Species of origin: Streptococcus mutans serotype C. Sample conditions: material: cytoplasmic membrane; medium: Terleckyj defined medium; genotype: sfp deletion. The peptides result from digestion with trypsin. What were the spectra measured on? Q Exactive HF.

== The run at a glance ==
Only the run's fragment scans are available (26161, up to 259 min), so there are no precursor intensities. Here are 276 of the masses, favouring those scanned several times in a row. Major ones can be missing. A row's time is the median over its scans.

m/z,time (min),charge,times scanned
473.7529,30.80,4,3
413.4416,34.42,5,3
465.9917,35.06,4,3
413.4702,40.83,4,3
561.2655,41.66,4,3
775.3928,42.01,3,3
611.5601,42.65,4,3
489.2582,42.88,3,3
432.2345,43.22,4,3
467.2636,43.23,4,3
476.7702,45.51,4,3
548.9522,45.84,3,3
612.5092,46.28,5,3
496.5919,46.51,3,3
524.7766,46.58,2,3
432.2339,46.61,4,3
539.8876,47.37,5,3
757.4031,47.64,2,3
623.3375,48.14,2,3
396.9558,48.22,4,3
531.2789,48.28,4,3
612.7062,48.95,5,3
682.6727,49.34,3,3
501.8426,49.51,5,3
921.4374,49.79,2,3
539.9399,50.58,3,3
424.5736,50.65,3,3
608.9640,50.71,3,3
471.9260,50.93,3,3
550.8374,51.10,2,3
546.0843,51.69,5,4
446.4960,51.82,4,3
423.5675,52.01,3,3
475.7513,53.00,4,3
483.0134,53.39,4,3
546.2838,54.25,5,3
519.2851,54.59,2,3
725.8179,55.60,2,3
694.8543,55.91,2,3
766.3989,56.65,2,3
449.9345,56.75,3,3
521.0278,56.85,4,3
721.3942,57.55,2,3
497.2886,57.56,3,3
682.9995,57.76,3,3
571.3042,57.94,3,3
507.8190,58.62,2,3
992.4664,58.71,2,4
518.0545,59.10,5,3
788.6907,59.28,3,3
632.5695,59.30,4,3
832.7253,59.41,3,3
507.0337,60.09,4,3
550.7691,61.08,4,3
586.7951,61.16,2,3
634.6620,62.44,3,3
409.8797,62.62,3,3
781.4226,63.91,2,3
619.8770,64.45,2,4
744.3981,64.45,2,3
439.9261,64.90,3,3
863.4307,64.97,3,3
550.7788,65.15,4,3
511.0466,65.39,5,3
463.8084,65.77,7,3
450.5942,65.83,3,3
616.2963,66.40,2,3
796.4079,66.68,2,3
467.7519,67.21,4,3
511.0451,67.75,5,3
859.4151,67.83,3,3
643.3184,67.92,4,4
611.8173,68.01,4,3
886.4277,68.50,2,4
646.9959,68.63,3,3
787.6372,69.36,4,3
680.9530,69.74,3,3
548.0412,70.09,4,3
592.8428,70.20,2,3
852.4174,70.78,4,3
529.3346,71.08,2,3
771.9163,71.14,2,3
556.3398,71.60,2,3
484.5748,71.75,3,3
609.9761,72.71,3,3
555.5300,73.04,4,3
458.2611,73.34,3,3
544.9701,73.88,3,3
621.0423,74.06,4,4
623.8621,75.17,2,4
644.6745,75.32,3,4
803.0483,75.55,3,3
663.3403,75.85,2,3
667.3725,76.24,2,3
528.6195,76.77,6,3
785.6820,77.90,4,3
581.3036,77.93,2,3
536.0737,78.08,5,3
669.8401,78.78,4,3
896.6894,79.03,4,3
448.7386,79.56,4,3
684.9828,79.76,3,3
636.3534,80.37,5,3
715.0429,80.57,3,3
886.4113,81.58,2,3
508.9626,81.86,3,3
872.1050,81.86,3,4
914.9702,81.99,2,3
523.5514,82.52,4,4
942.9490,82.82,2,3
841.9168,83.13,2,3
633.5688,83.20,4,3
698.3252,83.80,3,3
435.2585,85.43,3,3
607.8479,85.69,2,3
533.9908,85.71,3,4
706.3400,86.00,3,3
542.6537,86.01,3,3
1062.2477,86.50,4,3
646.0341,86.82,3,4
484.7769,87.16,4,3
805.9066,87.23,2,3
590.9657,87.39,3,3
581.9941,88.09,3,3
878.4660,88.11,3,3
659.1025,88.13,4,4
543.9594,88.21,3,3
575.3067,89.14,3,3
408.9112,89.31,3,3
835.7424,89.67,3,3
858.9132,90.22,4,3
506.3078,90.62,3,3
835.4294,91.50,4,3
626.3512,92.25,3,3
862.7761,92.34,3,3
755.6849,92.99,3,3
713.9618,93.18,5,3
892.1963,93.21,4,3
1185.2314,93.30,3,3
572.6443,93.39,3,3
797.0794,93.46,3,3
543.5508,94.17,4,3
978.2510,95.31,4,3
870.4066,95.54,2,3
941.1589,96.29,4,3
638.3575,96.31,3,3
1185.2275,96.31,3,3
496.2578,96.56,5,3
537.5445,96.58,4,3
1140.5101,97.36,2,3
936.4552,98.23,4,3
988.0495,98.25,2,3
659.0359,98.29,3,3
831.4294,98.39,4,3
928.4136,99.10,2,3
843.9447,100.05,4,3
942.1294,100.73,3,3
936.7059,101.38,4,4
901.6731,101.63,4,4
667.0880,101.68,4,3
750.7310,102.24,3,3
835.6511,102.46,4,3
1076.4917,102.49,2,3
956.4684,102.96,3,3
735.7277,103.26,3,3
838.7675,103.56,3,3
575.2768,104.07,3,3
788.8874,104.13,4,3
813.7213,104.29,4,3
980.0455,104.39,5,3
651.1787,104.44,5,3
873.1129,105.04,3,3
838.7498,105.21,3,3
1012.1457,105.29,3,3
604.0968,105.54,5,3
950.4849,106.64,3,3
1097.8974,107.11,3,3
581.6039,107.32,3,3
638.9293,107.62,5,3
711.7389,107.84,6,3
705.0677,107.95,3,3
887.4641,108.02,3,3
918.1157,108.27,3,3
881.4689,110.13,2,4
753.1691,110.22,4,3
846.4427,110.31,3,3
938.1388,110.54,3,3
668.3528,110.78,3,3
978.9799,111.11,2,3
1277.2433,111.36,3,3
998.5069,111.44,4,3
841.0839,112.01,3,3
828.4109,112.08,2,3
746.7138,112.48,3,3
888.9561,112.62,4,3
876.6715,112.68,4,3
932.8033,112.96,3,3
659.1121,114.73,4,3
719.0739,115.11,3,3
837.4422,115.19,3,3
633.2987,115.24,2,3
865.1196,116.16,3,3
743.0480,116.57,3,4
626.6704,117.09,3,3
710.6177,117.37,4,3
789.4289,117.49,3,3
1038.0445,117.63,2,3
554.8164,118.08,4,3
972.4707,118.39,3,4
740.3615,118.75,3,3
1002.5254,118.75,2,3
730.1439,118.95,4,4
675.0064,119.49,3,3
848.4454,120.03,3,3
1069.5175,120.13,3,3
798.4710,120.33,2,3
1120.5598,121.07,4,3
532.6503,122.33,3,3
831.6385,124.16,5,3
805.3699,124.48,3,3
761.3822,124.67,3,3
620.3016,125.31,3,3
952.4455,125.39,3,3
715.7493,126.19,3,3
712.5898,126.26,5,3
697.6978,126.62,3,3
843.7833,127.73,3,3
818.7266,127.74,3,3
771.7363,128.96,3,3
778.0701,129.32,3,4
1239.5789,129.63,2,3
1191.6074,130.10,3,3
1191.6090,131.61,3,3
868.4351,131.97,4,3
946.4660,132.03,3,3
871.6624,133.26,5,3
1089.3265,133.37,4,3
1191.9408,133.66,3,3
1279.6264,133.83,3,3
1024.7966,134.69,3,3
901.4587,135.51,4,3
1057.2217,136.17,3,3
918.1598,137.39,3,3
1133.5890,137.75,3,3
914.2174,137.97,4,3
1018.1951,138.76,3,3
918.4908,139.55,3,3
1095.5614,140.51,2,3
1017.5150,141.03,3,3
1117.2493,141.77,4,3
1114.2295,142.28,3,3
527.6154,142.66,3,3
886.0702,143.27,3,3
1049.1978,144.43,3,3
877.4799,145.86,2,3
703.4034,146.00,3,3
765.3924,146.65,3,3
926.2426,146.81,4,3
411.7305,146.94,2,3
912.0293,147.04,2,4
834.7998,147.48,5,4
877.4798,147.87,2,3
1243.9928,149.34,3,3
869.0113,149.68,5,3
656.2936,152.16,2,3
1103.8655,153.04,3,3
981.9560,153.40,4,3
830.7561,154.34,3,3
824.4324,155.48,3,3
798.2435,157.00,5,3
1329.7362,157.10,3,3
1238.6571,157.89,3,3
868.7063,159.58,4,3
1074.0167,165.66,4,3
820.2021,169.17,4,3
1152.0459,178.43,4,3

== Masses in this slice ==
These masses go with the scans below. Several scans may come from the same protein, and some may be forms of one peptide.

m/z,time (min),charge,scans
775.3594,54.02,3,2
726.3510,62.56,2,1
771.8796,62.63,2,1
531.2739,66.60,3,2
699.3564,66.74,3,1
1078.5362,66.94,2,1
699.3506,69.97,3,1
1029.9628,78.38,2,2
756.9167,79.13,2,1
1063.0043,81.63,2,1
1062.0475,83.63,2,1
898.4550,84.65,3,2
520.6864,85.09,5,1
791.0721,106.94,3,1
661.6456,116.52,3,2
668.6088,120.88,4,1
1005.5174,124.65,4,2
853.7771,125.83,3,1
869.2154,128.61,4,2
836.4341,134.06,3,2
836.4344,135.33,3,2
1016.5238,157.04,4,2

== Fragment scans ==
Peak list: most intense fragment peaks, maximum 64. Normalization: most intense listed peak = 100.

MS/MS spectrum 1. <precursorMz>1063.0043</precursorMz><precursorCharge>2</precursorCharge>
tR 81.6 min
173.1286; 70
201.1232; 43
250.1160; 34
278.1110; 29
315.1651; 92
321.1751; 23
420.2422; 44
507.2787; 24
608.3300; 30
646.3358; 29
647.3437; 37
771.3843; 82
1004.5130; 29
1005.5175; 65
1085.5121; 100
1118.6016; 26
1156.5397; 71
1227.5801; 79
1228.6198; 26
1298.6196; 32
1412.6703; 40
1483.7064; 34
Peak identities:
173.13 → a2
201.12 → b2
250.12 → internal NY-CO
278.11 → internal NY
315.17 → b3
321.18 → y3
420.24 → y4
507.28 → y5
608.33 → y6
771.38 → y7
1085.51 → y9
1156.54 → y10
1227.58 → y11
1298.62 → y12
1412.67 → y13
1483.71 → y14
ID: SLNYYANAAAWQYTSVSSK picked at isotope +1, probability 0.99
From: Lysozyme (atlA, B0I2Y7)

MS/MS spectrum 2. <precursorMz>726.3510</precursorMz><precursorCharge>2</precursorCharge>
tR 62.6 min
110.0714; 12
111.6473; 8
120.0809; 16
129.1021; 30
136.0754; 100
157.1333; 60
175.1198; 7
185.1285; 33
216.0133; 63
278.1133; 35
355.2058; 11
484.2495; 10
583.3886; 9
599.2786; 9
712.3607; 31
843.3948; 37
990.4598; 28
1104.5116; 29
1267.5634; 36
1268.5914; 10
Peak identities:
110.07 → immonium H
120.08 → immonium F
129.10 → y1-H2O
136.08 → immonium Y
157.13 → a2
185.13 → b2
278.11 → internal YN
355.21 → y3
484.25 → y4
599.28 → y5
712.36 → y6
843.39 → y7
990.46 → y8
1104.51 → y9
1267.56 → y10
ID: AIYNFMLDEHAK, probability 0.99
From: Serine--tRNA ligase (serS, Q8DSB7)

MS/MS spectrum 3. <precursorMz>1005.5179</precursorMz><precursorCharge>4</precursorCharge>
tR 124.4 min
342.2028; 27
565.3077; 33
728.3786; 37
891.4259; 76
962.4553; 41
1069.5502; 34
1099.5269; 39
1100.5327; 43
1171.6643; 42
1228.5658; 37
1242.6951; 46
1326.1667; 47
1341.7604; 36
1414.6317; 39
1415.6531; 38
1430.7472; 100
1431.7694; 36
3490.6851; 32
Peak identities:
342.20 → b3
565.31 → y4
728.38 → y5
891.43 → y6
962.46 → y7
1099.53 → y8
1100.53 → y8 13C
1228.57 → y9
1414.63 → y10
ID: LEVTSTANQDTPISQGLKPILALDVWEHAYYLNYR, probability 0.60
From: Superoxide dismutase [Mn/Fe] (sodA, P09738), if the peptide is right

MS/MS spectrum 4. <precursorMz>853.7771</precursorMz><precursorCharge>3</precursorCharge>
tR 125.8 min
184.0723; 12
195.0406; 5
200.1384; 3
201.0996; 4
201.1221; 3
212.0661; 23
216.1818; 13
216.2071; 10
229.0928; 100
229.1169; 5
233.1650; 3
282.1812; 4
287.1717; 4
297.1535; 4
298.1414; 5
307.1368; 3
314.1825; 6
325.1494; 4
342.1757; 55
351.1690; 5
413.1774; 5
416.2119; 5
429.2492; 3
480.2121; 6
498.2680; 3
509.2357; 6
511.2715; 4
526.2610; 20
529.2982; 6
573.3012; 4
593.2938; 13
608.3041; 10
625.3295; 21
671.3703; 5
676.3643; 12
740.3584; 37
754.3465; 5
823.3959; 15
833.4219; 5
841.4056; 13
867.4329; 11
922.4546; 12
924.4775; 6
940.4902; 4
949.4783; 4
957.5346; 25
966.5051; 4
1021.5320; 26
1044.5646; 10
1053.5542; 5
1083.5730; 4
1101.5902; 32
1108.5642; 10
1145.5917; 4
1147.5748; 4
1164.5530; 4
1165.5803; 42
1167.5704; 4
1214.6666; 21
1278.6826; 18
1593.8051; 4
Peak identities:
201.10 → a2
201.12 → internal TV
212.07 → b2-NH3
229.09 → b2
282.18 → internal PAL
287.17 → y3-CH4SO
297.15 → y5++
314.18 → a3
325.15 → b3-NH3
342.18 → b3
351.17 → y3
413.18 → internal PSNN
416.21 → y4-CH4SO
429.25 → internal PALF
480.21 → y4
498.27 → a5
509.24 → b5-NH3
511.27 → y9++
526.26 → b5
529.30 → y5-CH4SO
593.29 → y5
625.33 → internal PSNNLV
671.37 → internal PALFLE
676.36 → y6-CH4SO
740.36 → y6
754.35 → b7
867.43 → b8
924.48 → y8
949.48 → b9-NH3
957.53 → y9-CH4SO
966.51 → b9
1021.53 → y9
1044.56 → y10-CH4SO
1101.59 → y11-CH4SO
1108.56 → y10
1147.57 → y11-H2O
1164.55 → b11-H2O
1165.58 → y11
1278.68 → y12
1593.81 → y15
ID: NNIPSNNLVDTVIGSPALFLEGM(ox)K, probability 0.99
From: Triosephosphate isomerase (tpiA, P72484)

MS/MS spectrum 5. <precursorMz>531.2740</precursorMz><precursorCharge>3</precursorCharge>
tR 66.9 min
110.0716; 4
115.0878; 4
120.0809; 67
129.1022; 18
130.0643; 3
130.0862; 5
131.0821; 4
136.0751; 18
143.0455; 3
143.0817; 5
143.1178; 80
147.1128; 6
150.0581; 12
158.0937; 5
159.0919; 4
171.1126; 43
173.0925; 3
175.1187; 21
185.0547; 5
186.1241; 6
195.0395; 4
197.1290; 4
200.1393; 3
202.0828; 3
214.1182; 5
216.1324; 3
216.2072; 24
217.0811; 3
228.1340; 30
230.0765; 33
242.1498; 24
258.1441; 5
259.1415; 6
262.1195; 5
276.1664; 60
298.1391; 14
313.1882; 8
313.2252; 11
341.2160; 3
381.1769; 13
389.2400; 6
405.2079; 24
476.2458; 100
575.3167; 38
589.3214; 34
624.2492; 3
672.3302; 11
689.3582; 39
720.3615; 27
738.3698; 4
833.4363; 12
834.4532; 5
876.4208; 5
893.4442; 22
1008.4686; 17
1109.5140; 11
Peak identities:
115.09 → internal AA-CO
120.08 → immonium F
143.08 → internal AA
143.12 → a2
158.09 → y1-NH3
171.11 → b2
173.09 → internal AT
175.12 → y1
186.12 → internal NV-CO
200.14 → a3
214.12 → internal NV
217.08 → internal TD
228.13 → b3
242.15 → internal GLA
259.14 → y2-NH3
262.12 → internal FN
276.17 → y2
313.19 → internal GLAA
313.23 → a4
341.22 → b4
405.21 → y3
476.25 → y4
575.32 → y5
672.33 → y6-NH3
689.36 → y6
738.37 → b9-H2O
876.42 → y8-NH3
893.44 → y8
1008.47 → y9
1109.51 → y10
ID: AVGLAATDGFNVAETR, probability 0.99
From: Lysozyme (atlA, B0I2Y7)

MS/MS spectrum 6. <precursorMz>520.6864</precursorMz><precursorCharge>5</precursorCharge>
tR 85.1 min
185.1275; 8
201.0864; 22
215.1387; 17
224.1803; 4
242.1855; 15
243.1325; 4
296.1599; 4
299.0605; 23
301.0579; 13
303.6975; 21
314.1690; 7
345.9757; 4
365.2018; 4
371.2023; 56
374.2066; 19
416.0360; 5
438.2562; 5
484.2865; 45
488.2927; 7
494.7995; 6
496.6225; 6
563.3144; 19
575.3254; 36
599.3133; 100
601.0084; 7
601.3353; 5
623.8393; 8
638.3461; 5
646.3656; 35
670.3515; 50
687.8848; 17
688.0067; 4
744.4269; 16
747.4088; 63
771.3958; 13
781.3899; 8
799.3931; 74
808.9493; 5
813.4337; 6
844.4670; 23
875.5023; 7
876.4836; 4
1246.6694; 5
Peak identities:
215.14 → b2
365.20 → y6-H2O++
374.21 → y6++
601.34 → y5-NH3
747.41 → y6
844.47 → y7
ID: TLLPQYMVPSHIYIVPEFPINK, probability 0.60
From: Bacitracin synthetase 1 BacA (bacA1, Q8DTJ5), if the peptide is right

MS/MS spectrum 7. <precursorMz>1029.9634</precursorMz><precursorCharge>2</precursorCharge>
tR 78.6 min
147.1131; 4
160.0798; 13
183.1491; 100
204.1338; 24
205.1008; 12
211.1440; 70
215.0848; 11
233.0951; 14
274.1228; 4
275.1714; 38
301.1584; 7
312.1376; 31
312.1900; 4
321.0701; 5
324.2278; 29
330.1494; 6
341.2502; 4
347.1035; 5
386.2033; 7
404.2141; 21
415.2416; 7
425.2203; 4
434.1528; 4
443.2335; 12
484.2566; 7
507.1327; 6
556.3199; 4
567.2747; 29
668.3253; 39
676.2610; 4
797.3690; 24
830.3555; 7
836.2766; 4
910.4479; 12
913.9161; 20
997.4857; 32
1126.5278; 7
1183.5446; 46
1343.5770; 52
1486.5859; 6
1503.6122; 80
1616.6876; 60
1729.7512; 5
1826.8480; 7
Peak identities:
147.11 → y1
183.15 → internal PI-CO
204.13 → y2
205.10 → a2
211.14 → internal PI
215.08 → b2-H2O
233.10 → b2
274.12 → internal LC(cam)
275.17 → y3
312.14 → b3-H2O
312.19 → internal TPI
321.07 → internal C(cam)C(cam)
324.23 → internal PIL
330.15 → b3
347.10 → internal C(cam)GE
386.20 → y4-H2O
404.21 → y4
425.22 → b4-H2O
434.15 → internal LC(cam)C(cam)
443.23 → b4
484.26 → internal PILC(cam)
507.13 → internal C(cam)C(cam)GE
556.32 → b5
567.27 → y5
668.33 → y6
797.37 → y7
910.45 → y8
913.92 → y16++
997.49 → y9
1126.53 → y10
1183.54 → y11
1343.58 → y12
1486.59 → y13-NH3
1503.61 → y13
1616.69 → y14
1729.75 → y15
1826.85 → y16
ID: MTPILC(cam)C(cam)GESLETYEAGK, probability 0.99
From: Triosephosphate isomerase (tpiA, P72484)

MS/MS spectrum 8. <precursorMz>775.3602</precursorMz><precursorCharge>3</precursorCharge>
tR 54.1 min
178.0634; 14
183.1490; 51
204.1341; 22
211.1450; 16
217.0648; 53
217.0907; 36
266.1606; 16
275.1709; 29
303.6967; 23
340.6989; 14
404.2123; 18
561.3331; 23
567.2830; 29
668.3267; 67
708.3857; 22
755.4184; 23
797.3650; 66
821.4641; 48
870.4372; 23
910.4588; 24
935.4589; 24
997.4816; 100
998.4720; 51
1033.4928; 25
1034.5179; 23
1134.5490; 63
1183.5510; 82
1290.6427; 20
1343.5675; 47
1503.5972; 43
Against scan 7, the neutral mass is about 265.15 Da heavier. Recurring here: that scan's y5, y6, y7, y8, y9, y11, y12 and y13. Moved by the same mass: scan 7's b4 to 708.39 (b6 here), b5 to 821.46 (b7 here).
Peak identities:
183.15 → internal PI-CO
204.13 → y2
211.15 → internal PI
266.16 → b2
275.17 → y3
404.21 → y4
567.28 → y5
668.33 → y6
708.39 → b6
797.37 → y7
821.46 → b7
910.46 → y8
997.48 → y9
1183.55 → y11
1343.57 → y12
1503.60 → y13
ID: HKMTPILC(cam)C(cam)GESLETYEAGK, probability 0.99
From: Triosephosphate isomerase (tpiA, P72484)

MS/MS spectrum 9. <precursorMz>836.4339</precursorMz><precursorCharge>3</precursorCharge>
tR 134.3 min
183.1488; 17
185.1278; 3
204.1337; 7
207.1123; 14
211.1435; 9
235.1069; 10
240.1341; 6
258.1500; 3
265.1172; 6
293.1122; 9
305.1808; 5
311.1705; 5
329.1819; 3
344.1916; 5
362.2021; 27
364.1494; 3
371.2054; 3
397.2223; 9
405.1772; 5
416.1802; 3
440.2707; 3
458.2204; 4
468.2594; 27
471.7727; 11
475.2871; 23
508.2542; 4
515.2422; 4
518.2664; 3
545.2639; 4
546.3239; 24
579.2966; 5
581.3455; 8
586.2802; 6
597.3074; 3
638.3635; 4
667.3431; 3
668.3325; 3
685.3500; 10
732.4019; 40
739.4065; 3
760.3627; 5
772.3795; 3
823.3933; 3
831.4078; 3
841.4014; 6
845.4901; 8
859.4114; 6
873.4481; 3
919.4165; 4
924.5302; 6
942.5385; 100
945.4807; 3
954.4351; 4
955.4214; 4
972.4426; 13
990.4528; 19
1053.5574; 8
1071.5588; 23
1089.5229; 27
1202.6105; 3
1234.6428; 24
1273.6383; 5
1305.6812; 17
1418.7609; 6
Peak identities:
183.15 → internal PI-CO
185.13 → internal IA
204.13 → y2
207.11 → internal AY-CO
211.14 → internal PI
235.11 → internal AY
240.13 → b3-H2O
265.12 → internal YE-CO
293.11 → internal YE
305.18 → y3
311.17 → b4-H2O
329.18 → b4
344.19 → y4-H2O
362.20 → y4
364.15 → internal AYE
371.21 → internal IWA
397.22 → internal PIW
405.18 → internal VSSM
458.22 → b5
468.26 → internal PIWA
471.77 → y9++
475.29 → y5
546.32 → y6
581.35 → internal PIWAI
586.28 → b6
638.36 → internal PIWAIG
667.34 → b7-H2O
685.35 → b7
732.40 → y7
772.38 → b8
841.40 → b9-H2O
845.49 → y8
859.41 → b9
924.53 → y9-H2O
942.54 → y9
972.44 → b10-H2O
990.45 → b10
1089.52 → b11
1202.61 → b12
1234.64 → y11
1273.64 → b13
1305.68 → y12
1418.76 → y13
ID: GLSAEQVSSMVIAYEPIWAIGTGK, probability 0.99
From: Triosephosphate isomerase (tpiA, P72484)

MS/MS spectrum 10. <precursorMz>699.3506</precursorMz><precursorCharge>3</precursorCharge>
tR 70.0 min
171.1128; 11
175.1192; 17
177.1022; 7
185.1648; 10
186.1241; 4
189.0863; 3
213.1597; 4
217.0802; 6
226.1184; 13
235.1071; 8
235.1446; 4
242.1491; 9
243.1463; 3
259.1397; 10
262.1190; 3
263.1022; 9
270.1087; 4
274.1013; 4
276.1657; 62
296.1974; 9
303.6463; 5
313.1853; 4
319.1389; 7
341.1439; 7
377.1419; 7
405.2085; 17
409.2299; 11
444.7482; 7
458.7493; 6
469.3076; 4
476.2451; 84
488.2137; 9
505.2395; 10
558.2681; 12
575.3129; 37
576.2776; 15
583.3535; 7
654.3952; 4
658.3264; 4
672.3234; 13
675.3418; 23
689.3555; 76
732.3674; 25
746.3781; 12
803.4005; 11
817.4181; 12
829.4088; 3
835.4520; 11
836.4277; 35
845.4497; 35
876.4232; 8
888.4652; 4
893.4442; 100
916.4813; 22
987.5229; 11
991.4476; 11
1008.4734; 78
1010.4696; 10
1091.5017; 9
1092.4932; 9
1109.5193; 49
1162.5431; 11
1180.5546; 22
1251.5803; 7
Compared with scan 5, this peptide measures about 504.23 Da heavier. Recurring here: scan 5's y2, y3, y4, y5, y6, y8, y9 and y10. Moved by the same mass: scan 5's b2 to 675.34 (b6 here), b3 to 732.37 (b7 here), b4 to 845.45 (b8 here).
Peak identities:
171.11 → internal AV
175.12 → y1
189.09 → internal TD-CO
217.08 → internal TD
235.11 → a2
242.15 → internal GLA
243.15 → internal NK
259.14 → y2-NH3
262.12 → internal FN
263.10 → b2
274.10 → internal TDG
276.17 → y2
313.19 → internal GLAA
319.14 → internal GFN
377.14 → b3
405.21 → y3
458.75 → b9++
476.25 → y4
488.21 → b4-NH3
505.24 → b4
558.27 → b5-H2O
575.31 → y5
576.28 → b5
672.32 → y6-NH3
675.34 → b6
689.36 → y6
732.37 → b7
836.43 → y7
845.45 → b8
876.42 → y8-NH3
893.44 → y8
916.48 → b9
987.52 → b10
991.45 → y9-NH3
1008.47 → y9
1091.50 → y10-H2O
1092.49 → y10-NH3
1109.52 → y10
1162.54 → y11-H2O
1180.55 → y11
ID: FDNKAVGLAATDGFNVAETR, probability 0.99
From: Lysozyme (atlA, B0I2Y7)

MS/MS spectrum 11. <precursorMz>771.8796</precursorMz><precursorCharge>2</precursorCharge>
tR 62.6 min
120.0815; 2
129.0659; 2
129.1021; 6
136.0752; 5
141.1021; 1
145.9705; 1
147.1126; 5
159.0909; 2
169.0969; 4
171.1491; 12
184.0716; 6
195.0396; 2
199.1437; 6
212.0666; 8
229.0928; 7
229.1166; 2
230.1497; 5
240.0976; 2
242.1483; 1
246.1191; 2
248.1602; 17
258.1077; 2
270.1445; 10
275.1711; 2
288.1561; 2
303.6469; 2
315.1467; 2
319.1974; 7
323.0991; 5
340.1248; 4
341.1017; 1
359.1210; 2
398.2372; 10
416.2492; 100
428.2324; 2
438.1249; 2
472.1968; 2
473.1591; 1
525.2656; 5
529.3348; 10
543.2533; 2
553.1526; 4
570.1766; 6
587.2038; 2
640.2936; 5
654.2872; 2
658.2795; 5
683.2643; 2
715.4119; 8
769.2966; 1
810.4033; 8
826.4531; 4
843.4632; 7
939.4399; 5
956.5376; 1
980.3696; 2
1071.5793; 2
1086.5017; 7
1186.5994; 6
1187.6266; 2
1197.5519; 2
Peak identities:
129.10 → y1-H2O
141.10 → internal PA-CO
147.11 → y1
159.09 → immonium W
169.10 → internal PA
212.07 → b2-NH3
229.09 → b2
229.12 → internal DI
230.15 → y2-H2O
242.15 → internal IQ
248.16 → y2
270.14 → internal PAT
315.15 → internal QW
319.20 → y3
340.12 → b3-NH3
359.12 → internal QDD
398.24 → y4-H2O
416.25 → y4
473.16 → internal NQDD
529.33 → y5
543.25 → internal DIQW
570.18 → b5-NH3
587.20 → b5
683.26 → b6-NH3
715.41 → y6
843.46 → y7
1071.58 → y9
1186.60 → y10
ID: NNQDDIQWIPATK, probability 0.99
From: Lysozyme (atlA, B0I2Y7)

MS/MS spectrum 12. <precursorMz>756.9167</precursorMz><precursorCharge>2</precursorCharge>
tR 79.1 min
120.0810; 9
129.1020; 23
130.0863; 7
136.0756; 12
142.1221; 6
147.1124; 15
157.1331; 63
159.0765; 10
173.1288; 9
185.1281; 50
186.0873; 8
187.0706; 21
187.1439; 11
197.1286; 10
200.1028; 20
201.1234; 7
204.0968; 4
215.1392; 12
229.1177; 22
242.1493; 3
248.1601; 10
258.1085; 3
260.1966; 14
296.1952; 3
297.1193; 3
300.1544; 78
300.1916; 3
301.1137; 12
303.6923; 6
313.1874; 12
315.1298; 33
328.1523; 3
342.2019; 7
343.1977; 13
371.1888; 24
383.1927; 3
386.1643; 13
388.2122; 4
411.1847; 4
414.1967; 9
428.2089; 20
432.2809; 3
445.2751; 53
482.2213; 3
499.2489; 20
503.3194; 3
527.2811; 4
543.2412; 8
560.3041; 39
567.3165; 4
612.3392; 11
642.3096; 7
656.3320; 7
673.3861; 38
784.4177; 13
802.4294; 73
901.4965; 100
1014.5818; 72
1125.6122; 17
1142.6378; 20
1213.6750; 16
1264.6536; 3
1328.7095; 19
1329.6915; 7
Peak identities:
129.10 → y1-H2O
130.09 → y1-NH3
147.11 → y1
157.13 → a2
159.08 → internal DA-CO
185.13 → b2
186.09 → internal GQ
187.07 → internal DA
200.10 → internal AQ
201.12 → internal LD-CO
229.12 → internal LD
242.15 → internal QL
260.20 → y2
300.15 → b3
301.11 → internal DGQ
313.19 → internal AQL
315.13 → internal DAQ
342.20 → internal LVE
343.20 → a4
371.19 → b4
414.20 → internal IDGQ
445.28 → y4
482.22 → b5-NH3
499.25 → b5
560.30 → y5
612.34 → b6
673.39 → y6
784.42 → y7-H2O
802.43 → y7
901.50 → y8
1014.58 → y9
1125.61 → y10-NH3
1142.64 → y10
1213.68 → y11
1328.71 → y12
ID: ALDAQLVEIDGQLK, probability 0.99
From: Serine--tRNA ligase (serS, Q8DSB7)

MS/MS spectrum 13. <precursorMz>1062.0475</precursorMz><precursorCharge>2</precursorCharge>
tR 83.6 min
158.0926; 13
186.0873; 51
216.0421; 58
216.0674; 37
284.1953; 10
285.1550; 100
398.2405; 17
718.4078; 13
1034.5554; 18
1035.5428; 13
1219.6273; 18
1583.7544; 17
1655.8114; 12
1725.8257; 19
Peak identities:
158.09 → a2
186.09 → b2
284.20 → internal AVI
285.16 → b3
398.24 → b4
718.41 → y6
1034.56 → y10
1219.63 → y12
1583.75 → y15
1725.83 → y17
ID: NAVIAASNYNASAGTIDMIVK, probability 0.90
From: Lysozyme (atlA, B0I2Y7)

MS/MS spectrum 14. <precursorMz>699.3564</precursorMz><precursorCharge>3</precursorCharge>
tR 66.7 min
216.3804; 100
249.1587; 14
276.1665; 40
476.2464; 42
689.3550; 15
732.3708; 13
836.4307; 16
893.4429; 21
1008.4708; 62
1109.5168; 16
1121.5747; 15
The same precursor as scan 10, but 3 min earlier. The peaks in common include that scan's b7, y2, y4, y6, y7, y8, y9 and y10.
Peak identities:
276.17 → y2
476.25 → y4
689.36 → y6
732.37 → b7
836.43 → y7
893.44 → y8
1008.47 → y9
1109.52 → y10
ID: FDNKAVGLAATDGFNVAETR, probability 0.90
From: Lysozyme (atlA, B0I2Y7)

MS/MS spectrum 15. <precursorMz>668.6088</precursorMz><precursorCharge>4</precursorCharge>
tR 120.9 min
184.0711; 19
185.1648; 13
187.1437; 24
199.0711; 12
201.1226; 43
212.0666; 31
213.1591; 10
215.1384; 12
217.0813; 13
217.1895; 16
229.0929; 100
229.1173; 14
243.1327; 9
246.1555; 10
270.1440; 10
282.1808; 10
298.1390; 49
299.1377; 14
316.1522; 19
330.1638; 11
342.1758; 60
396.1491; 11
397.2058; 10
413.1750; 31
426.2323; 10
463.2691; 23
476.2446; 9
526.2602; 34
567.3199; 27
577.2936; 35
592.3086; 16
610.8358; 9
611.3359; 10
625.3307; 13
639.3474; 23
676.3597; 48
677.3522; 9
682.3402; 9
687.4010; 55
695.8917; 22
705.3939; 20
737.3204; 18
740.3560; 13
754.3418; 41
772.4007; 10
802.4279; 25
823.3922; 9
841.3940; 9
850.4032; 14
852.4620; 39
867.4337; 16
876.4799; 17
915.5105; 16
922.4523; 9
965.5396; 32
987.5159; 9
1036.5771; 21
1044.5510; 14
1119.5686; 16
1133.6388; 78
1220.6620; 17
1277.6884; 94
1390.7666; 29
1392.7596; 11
Relative to scan 4, this peptide measures about 112.10 Da heavier. Recurring here: scan 4's b2, b3, b5, b7 and b8. Shifted by that mass: scan 4's y3 to 463.27 (y4 here), y4 to 592.31 (y5 here), y5 to 705.39 (y6 here), y6 to 852.46 (y7 here), y8 to 1036.58 (y9 here).
Peak identities:
185.16 → internal LV-CO
199.07 → internal DT-H2O
201.12 → internal TV
212.07 → b2-NH3
213.16 → internal LV
217.08 → internal DT
229.09 → b2
243.13 → internal LE
282.18 → internal PAL
342.18 → b3
413.18 → internal PSNN
463.27 → y4
526.26 → b5
567.32 → y10++
592.31 → y5
610.84 → y11++
611.34 → y11++ 13C
625.33 → internal PSNNLV
639.35 → y12++
695.89 → y13++
705.39 → y6
737.32 → b7-NH3
754.34 → b7
850.40 → b8-NH3
852.46 → y7
867.43 → b8
965.54 → y8
1036.58 → y9
1133.64 → y10
1220.66 → y11
1277.69 → y12
1390.77 → y13
ID: NNIPSNNLVDTVIGSPALFLEGMKK, probability 0.99
From: Triosephosphate isomerase (tpiA, P72484)
Likely also present: TIDEVAAFLEIDPTQTIK, 3+, precursor 668.69. Ions: b2 215.14, b3 330.16, y6 687.40, y7 802.43, y8 915.51, y9 1044.55

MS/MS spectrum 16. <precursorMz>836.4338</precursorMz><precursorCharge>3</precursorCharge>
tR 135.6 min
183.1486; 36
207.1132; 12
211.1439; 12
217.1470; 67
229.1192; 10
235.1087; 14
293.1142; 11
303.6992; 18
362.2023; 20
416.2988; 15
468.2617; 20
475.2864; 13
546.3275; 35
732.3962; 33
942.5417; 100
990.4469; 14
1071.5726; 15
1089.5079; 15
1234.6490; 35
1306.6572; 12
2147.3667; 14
Same precursor as scan 9. The peaks in common include scan 9's b10, b11, y4, y5, y6, y7, y9 and y11.
Peak identities:
183.15 → internal PI-CO
207.11 → internal AY-CO
211.14 → internal PI
235.11 → internal AY
293.11 → internal YE
362.20 → y4
468.26 → internal PIWA
475.29 → y5
546.33 → y6
732.40 → y7
942.54 → y9
990.45 → b10
1071.57 → y10
1089.51 → b11
1234.65 → y11
ID: GLSAEQVSSMVIAYEPIWAIGTGK, probability 0.90
From: Triosephosphate isomerase (tpiA, P72484)

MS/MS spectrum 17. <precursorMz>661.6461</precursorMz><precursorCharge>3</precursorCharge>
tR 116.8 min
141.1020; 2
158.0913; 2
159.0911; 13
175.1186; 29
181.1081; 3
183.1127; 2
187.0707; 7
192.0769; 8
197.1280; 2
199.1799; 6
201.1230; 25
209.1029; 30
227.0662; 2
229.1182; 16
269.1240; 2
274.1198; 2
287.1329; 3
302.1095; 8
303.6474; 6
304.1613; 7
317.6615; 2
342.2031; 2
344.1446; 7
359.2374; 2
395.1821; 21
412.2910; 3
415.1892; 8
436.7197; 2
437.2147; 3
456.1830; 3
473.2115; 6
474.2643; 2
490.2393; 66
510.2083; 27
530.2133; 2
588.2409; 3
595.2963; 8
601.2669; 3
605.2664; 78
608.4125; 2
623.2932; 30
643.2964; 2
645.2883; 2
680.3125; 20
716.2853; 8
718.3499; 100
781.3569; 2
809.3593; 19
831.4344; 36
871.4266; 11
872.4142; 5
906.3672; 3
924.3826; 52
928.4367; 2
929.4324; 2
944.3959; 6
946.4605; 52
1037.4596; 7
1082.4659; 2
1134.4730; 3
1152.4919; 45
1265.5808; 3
Peak identities:
158.09 → y1-NH3
159.09 → immonium W
175.12 → y1
181.11 → a2
187.07 → internal GE
201.12 → internal DL-CO
209.10 → b2
229.12 → internal DL
287.13 → y2-NH3
304.16 → y2
342.20 → internal LDI
344.14 → internal DLD
395.18 → b3
473.21 → y3-NH3
490.24 → y3
510.21 → b4
588.24 → y4-NH3
595.30 → a5
605.27 → y4
623.29 → b5
680.31 → b6
718.35 → y5
781.36 → a7
809.36 → b7
831.43 → y6
906.37 → b8-H2O
924.38 → b8
929.43 → y7-NH3
946.46 → y7
1037.46 → b9
1134.47 → b10-H2O
1152.49 → b10
1265.58 → b11
ID: AHWDLGEDLDILDWER, probability 0.99
From: Serine--tRNA ligase (serS, Q8DSB7)

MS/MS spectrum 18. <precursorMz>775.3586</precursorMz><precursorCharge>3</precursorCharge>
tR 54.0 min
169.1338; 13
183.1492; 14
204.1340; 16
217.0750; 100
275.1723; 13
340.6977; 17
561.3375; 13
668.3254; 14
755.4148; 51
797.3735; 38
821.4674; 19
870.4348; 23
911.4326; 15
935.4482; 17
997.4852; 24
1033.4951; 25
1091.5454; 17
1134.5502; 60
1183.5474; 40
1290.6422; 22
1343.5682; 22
The same precursor as scan 8 and at about the same time. The peaks in common include that scan's b7, y2, y3, y6, y7, y9, y11 and y12.
Peak identities:
204.13 → y2
275.17 → y3
668.33 → y6
797.37 → y7
821.47 → b7
997.49 → y9
1183.55 → y11
1343.57 → y12
ID: HKMTPILC(cam)C(cam)GESLETYEAGK, probability 0.90
From: Triosephosphate isomerase (tpiA, P72484)

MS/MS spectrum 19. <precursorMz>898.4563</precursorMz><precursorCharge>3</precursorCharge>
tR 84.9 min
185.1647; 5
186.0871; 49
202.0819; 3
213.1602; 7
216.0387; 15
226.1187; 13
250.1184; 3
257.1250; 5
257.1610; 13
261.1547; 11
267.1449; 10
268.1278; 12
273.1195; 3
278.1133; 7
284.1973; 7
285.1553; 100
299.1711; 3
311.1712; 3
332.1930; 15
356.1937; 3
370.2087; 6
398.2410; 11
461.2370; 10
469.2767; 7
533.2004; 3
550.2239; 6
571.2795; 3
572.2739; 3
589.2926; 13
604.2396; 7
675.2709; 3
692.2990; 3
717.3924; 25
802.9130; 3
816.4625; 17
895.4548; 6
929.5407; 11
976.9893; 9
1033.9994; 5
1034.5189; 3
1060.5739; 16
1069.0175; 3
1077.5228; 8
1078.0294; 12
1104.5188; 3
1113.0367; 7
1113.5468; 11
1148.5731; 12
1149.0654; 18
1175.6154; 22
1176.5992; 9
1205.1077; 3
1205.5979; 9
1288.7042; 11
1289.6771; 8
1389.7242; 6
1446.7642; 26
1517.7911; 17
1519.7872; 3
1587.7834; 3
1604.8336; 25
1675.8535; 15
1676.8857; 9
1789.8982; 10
Compared with scan 13, this peptide measures about 570.27 Da heavier. Shared peaks include scan 13's b2, b3 and b4. Moved by the same mass: scan 13's y10 to 1604.83 (y16 here), y12 to 1789.90 (y18 here).
Peak identities:
185.16 → internal VI-CO
186.09 → b2
202.08 → internal SN
213.16 → internal VI
250.12 → internal NY-CO
257.16 → a3
261.15 → y3
267.14 → b3-H2O
268.13 → b3-NH3
273.12 → internal ASN
278.11 → internal NY
284.20 → internal AVI
285.16 → b3
332.19 → y4
398.24 → b4
461.24 → y5
469.28 → b5
571.28 → y6-H2O
572.27 → y6-NH3
589.29 → y6
717.39 → y7
802.91 → y16++
816.46 → y8
895.45 → y18++
929.54 → y9
976.99 → y19++
1034.00 → y20++
1060.57 → y10
1069.02 → y21-NH3++
1077.52 → y21++
1078.03 → y21++ 13C
1104.52 → y22-NH3++
1113.04 → y22++
1113.55 → y22++ 13C
1148.57 → y23++
1149.07 → y23++ 13C
1175.62 → y11
1205.11 → y24++
1288.70 → y12
1389.72 → y13
1446.76 → y14
1517.79 → y15
1587.78 → y16-NH3
1604.83 → y16
1675.85 → y17
1789.90 → y18
ID: NAVIAASNYNASAGTIDMIVKQEAGGK, probability 0.99
From: Lysozyme (atlA, B0I2Y7)

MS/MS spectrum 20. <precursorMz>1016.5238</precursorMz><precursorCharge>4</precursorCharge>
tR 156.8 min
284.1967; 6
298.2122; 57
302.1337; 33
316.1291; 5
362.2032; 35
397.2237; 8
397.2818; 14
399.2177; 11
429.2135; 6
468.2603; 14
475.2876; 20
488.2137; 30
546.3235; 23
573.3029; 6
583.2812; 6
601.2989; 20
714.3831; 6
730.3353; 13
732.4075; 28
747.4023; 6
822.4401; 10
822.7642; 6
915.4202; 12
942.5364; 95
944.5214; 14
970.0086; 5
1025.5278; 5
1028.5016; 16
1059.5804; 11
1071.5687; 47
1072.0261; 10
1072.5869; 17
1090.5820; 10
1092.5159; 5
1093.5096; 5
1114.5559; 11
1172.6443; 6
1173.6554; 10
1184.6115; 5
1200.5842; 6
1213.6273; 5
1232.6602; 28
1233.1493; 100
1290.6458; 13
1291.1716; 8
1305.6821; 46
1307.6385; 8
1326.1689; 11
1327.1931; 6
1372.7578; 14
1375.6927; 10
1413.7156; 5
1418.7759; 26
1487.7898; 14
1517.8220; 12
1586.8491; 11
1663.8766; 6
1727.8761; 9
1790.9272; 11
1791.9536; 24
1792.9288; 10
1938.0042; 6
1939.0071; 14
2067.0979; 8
Against scan 9, this peptide measures about 1555.79 Da heavier. Shared peaks include that scan's y4, y5, y6, y7, y9, y12 and y13.
Peak identities:
284.20 → internal VIA
302.13 → b3
316.13 → internal EW
362.20 → y4
397.22 → internal PIW
429.21 → internal EWI
468.26 → internal PIWA
475.29 → y5
488.21 → b4
546.32 → y6
573.30 → a5
583.28 → b5-H2O
601.30 → b5
714.38 → y7-H2O
730.34 → b6
732.41 → y7
915.42 → b8
942.54 → y9
1025.53 → y19++
1028.50 → b9
1071.57 → y10
1200.58 → b11
1305.68 → y12
1418.78 → y13
1517.82 → y14
ID: TAEWIEGQITADLKGLSAEQVSSMVIAYEPIWAIGTGK, probability 0.90
From: Triosephosphate isomerase (tpiA, P72484)

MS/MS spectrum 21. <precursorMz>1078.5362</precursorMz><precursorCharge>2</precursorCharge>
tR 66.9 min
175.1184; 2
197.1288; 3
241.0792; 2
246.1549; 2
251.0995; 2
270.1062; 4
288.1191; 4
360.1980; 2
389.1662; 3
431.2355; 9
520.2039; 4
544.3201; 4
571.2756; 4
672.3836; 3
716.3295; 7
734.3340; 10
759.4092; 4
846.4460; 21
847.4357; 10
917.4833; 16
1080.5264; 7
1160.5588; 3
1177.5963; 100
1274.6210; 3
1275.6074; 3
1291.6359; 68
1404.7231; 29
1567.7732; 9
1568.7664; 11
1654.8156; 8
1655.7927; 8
Peak identities:
175.12 → y1
197.13 → b2-H2O
246.15 → y2
270.11 → internal TEG-H2O
288.12 → internal TEG
360.20 → y3
389.17 → internal TEGT
431.24 → y4
544.32 → y5
571.28 → b6-H2O
672.38 → y6
734.33 → b7-H2O
759.41 → y7
846.45 → y8
917.48 → y9
1160.56 → y11-NH3
1177.60 → y11
1274.62 → y12-NH3
1291.64 → y12
1404.72 → y13
1567.77 → y14
1568.77 → y14 13C
1654.82 → y15
ID: LTEGTSYINPYASSQIANAR, probability 0.99
From: Lysozyme (atlA, B0I2Y7)

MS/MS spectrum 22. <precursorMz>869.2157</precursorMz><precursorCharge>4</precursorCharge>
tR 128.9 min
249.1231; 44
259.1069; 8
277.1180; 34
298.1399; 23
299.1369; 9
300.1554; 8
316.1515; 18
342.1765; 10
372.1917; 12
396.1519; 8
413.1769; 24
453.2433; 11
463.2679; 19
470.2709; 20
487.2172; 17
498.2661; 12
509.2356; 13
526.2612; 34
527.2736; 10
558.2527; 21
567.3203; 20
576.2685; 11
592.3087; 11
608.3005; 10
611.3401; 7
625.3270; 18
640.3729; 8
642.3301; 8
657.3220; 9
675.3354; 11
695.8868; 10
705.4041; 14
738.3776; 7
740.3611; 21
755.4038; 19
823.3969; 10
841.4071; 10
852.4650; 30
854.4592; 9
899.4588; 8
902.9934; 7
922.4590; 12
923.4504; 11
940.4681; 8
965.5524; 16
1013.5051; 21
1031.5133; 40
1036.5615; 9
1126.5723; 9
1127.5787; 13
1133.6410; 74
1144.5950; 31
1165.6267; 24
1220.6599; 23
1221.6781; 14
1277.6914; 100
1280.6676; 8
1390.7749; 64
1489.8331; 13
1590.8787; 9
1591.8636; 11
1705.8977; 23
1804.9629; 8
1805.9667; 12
Compared with scan 15, the neutral mass is about 802.43 Da heavier. Recurring here: scan 15's y7, y8, y10, y10++, y11, y12, y13 and y13++. Moved by the same mass: scan 15's b2 to 1031.51 (b9 here), b3 to 1144.60 (b10 here).
Peak identities:
249.12 → a2
259.11 → b2-H2O
277.12 → b2
298.14 → internal VDT-H2O
300.16 → internal IDA
316.15 → internal VDT
342.18 → internal NNI
372.19 → b3-H2O
413.18 → internal PSNN
463.27 → y4
470.27 → internal KNNI
487.22 → b4-H2O
526.26 → internal PSNNL
558.25 → b5-H2O
567.32 → y10++
576.27 → b5
592.31 → y5
625.33 → internal PSNNLV
657.32 → b6-H2O
675.34 → b6
695.89 → y13++
705.40 → y6
852.47 → y7
899.46 → b8-H2O
902.99 → y17++
965.55 → y8
1013.51 → b9-H2O
1031.51 → b9
1126.57 → b10-H2O
1127.58 → b21++
1133.64 → y10
1144.60 → b10
1165.63 → y22++
1220.66 → y11
1277.69 → y12
1390.77 → y13
1489.83 → y14
1590.88 → y15
1705.90 → y16
1804.96 → y17
1805.97 → y17 13C
ID: EFIDAVKNNIPSNNLVDTVIGSPALFLEGMKK, probability 0.99
From: Triosephosphate isomerase (tpiA, P72484)

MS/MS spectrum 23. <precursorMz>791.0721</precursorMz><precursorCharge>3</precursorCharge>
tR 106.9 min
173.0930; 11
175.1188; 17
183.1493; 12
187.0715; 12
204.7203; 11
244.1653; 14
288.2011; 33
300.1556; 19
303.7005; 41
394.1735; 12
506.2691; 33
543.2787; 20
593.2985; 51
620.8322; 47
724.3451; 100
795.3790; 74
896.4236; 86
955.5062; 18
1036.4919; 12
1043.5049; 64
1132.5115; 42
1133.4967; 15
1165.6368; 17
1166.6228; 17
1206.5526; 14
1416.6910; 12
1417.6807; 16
Peak identities:
173.09 → internal TA
175.12 → y1
187.07 → b2
300.16 → b3
506.27 → y4
593.30 → y5
724.35 → y6
795.38 → y7
896.42 → y8
955.51 → b9
1043.50 → y9
1165.64 → b11
1206.55 → y10
1416.69 → y12
ID: GEIIDGKELPIYFTAMSPSFR, probability 0.99
From: Serine--tRNA ligase (serS, Q8DSB7)

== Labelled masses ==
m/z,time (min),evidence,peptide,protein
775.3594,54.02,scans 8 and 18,HKMTPILC(cam)C(cam)GESLETYEAGK,tpiA
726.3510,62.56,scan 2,AIYNFMLDEHAK,serS
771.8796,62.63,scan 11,NNQDDIQWIPATK,atlA
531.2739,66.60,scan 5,AVGLAATDGFNVAETR,atlA
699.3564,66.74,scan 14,FDNKAVGLAATDGFNVAETR,atlA
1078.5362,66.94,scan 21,LTEGTSYINPYASSQIANAR,atlA
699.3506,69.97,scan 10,FDNKAVGLAATDGFNVAETR,atlA
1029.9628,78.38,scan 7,MTPILC(cam)C(cam)GESLETYEAGK,tpiA
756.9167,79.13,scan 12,ALDAQLVEIDGQLK,serS
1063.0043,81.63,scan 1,SLNYYANAAAWQYTSVSSK picked at isotope +1,atlA
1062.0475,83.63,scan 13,NAVIAASNYNASAGTIDMIVK,atlA
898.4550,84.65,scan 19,NAVIAASNYNASAGTIDMIVKQEAGGK,atlA
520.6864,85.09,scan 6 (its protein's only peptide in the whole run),TLLPQYMVPSHIYIVPEFPINK (uncertain),"bacA1, if the peptide is right (rests on one peptide)"
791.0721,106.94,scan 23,GEIIDGKELPIYFTAMSPSFR,serS
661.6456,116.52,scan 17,AHWDLGEDLDILDWER,serS
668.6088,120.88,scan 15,NNIPSNNLVDTVIGSPALFLEGMKK,tpiA
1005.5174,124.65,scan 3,LEVTSTANQDTPISQGLKPILALDVWEHAYYLNYR (uncertain),"sodA, if the peptide is right"
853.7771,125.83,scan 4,NNIPSNNLVDTVIGSPALFLEGM(ox)K,tpiA
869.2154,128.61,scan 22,EFIDAVKNNIPSNNLVDTVIGSPALFLEGMKK,tpiA
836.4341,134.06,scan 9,GLSAEQVSSMVIAYEPIWAIGTGK,tpiA
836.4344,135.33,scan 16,GLSAEQVSSMVIAYEPIWAIGTGK,tpiA
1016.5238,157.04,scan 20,TAEWIEGQITADLKGLSAEQVSSMVIAYEPIWAIGTGK,tpiA

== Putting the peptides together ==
- Scans 1, 5, 10, 11, 13, 14, 19 and 21: 7 peptides of Lysozyme (atlA, B0I2Y7). These scans cover residues 602-614, 646-692, 805-824 and 943-961 of its 979 residues.
- Scans 2, 12, 17 and 23: 4 peptides of Serine--tRNA ligase (serS, Q8DSB7). These scans cover residues 85-98, 139-154, 176-187 and 241-261 of its 426 residues.
- Scans 4, 7, 8, 9, 15, 16, 18, 20 and 22: 7 peptides of Triosephosphate isomerase (tpiA, P72484). These scans cover residues 22-53 and 120-177 of its 252 residues.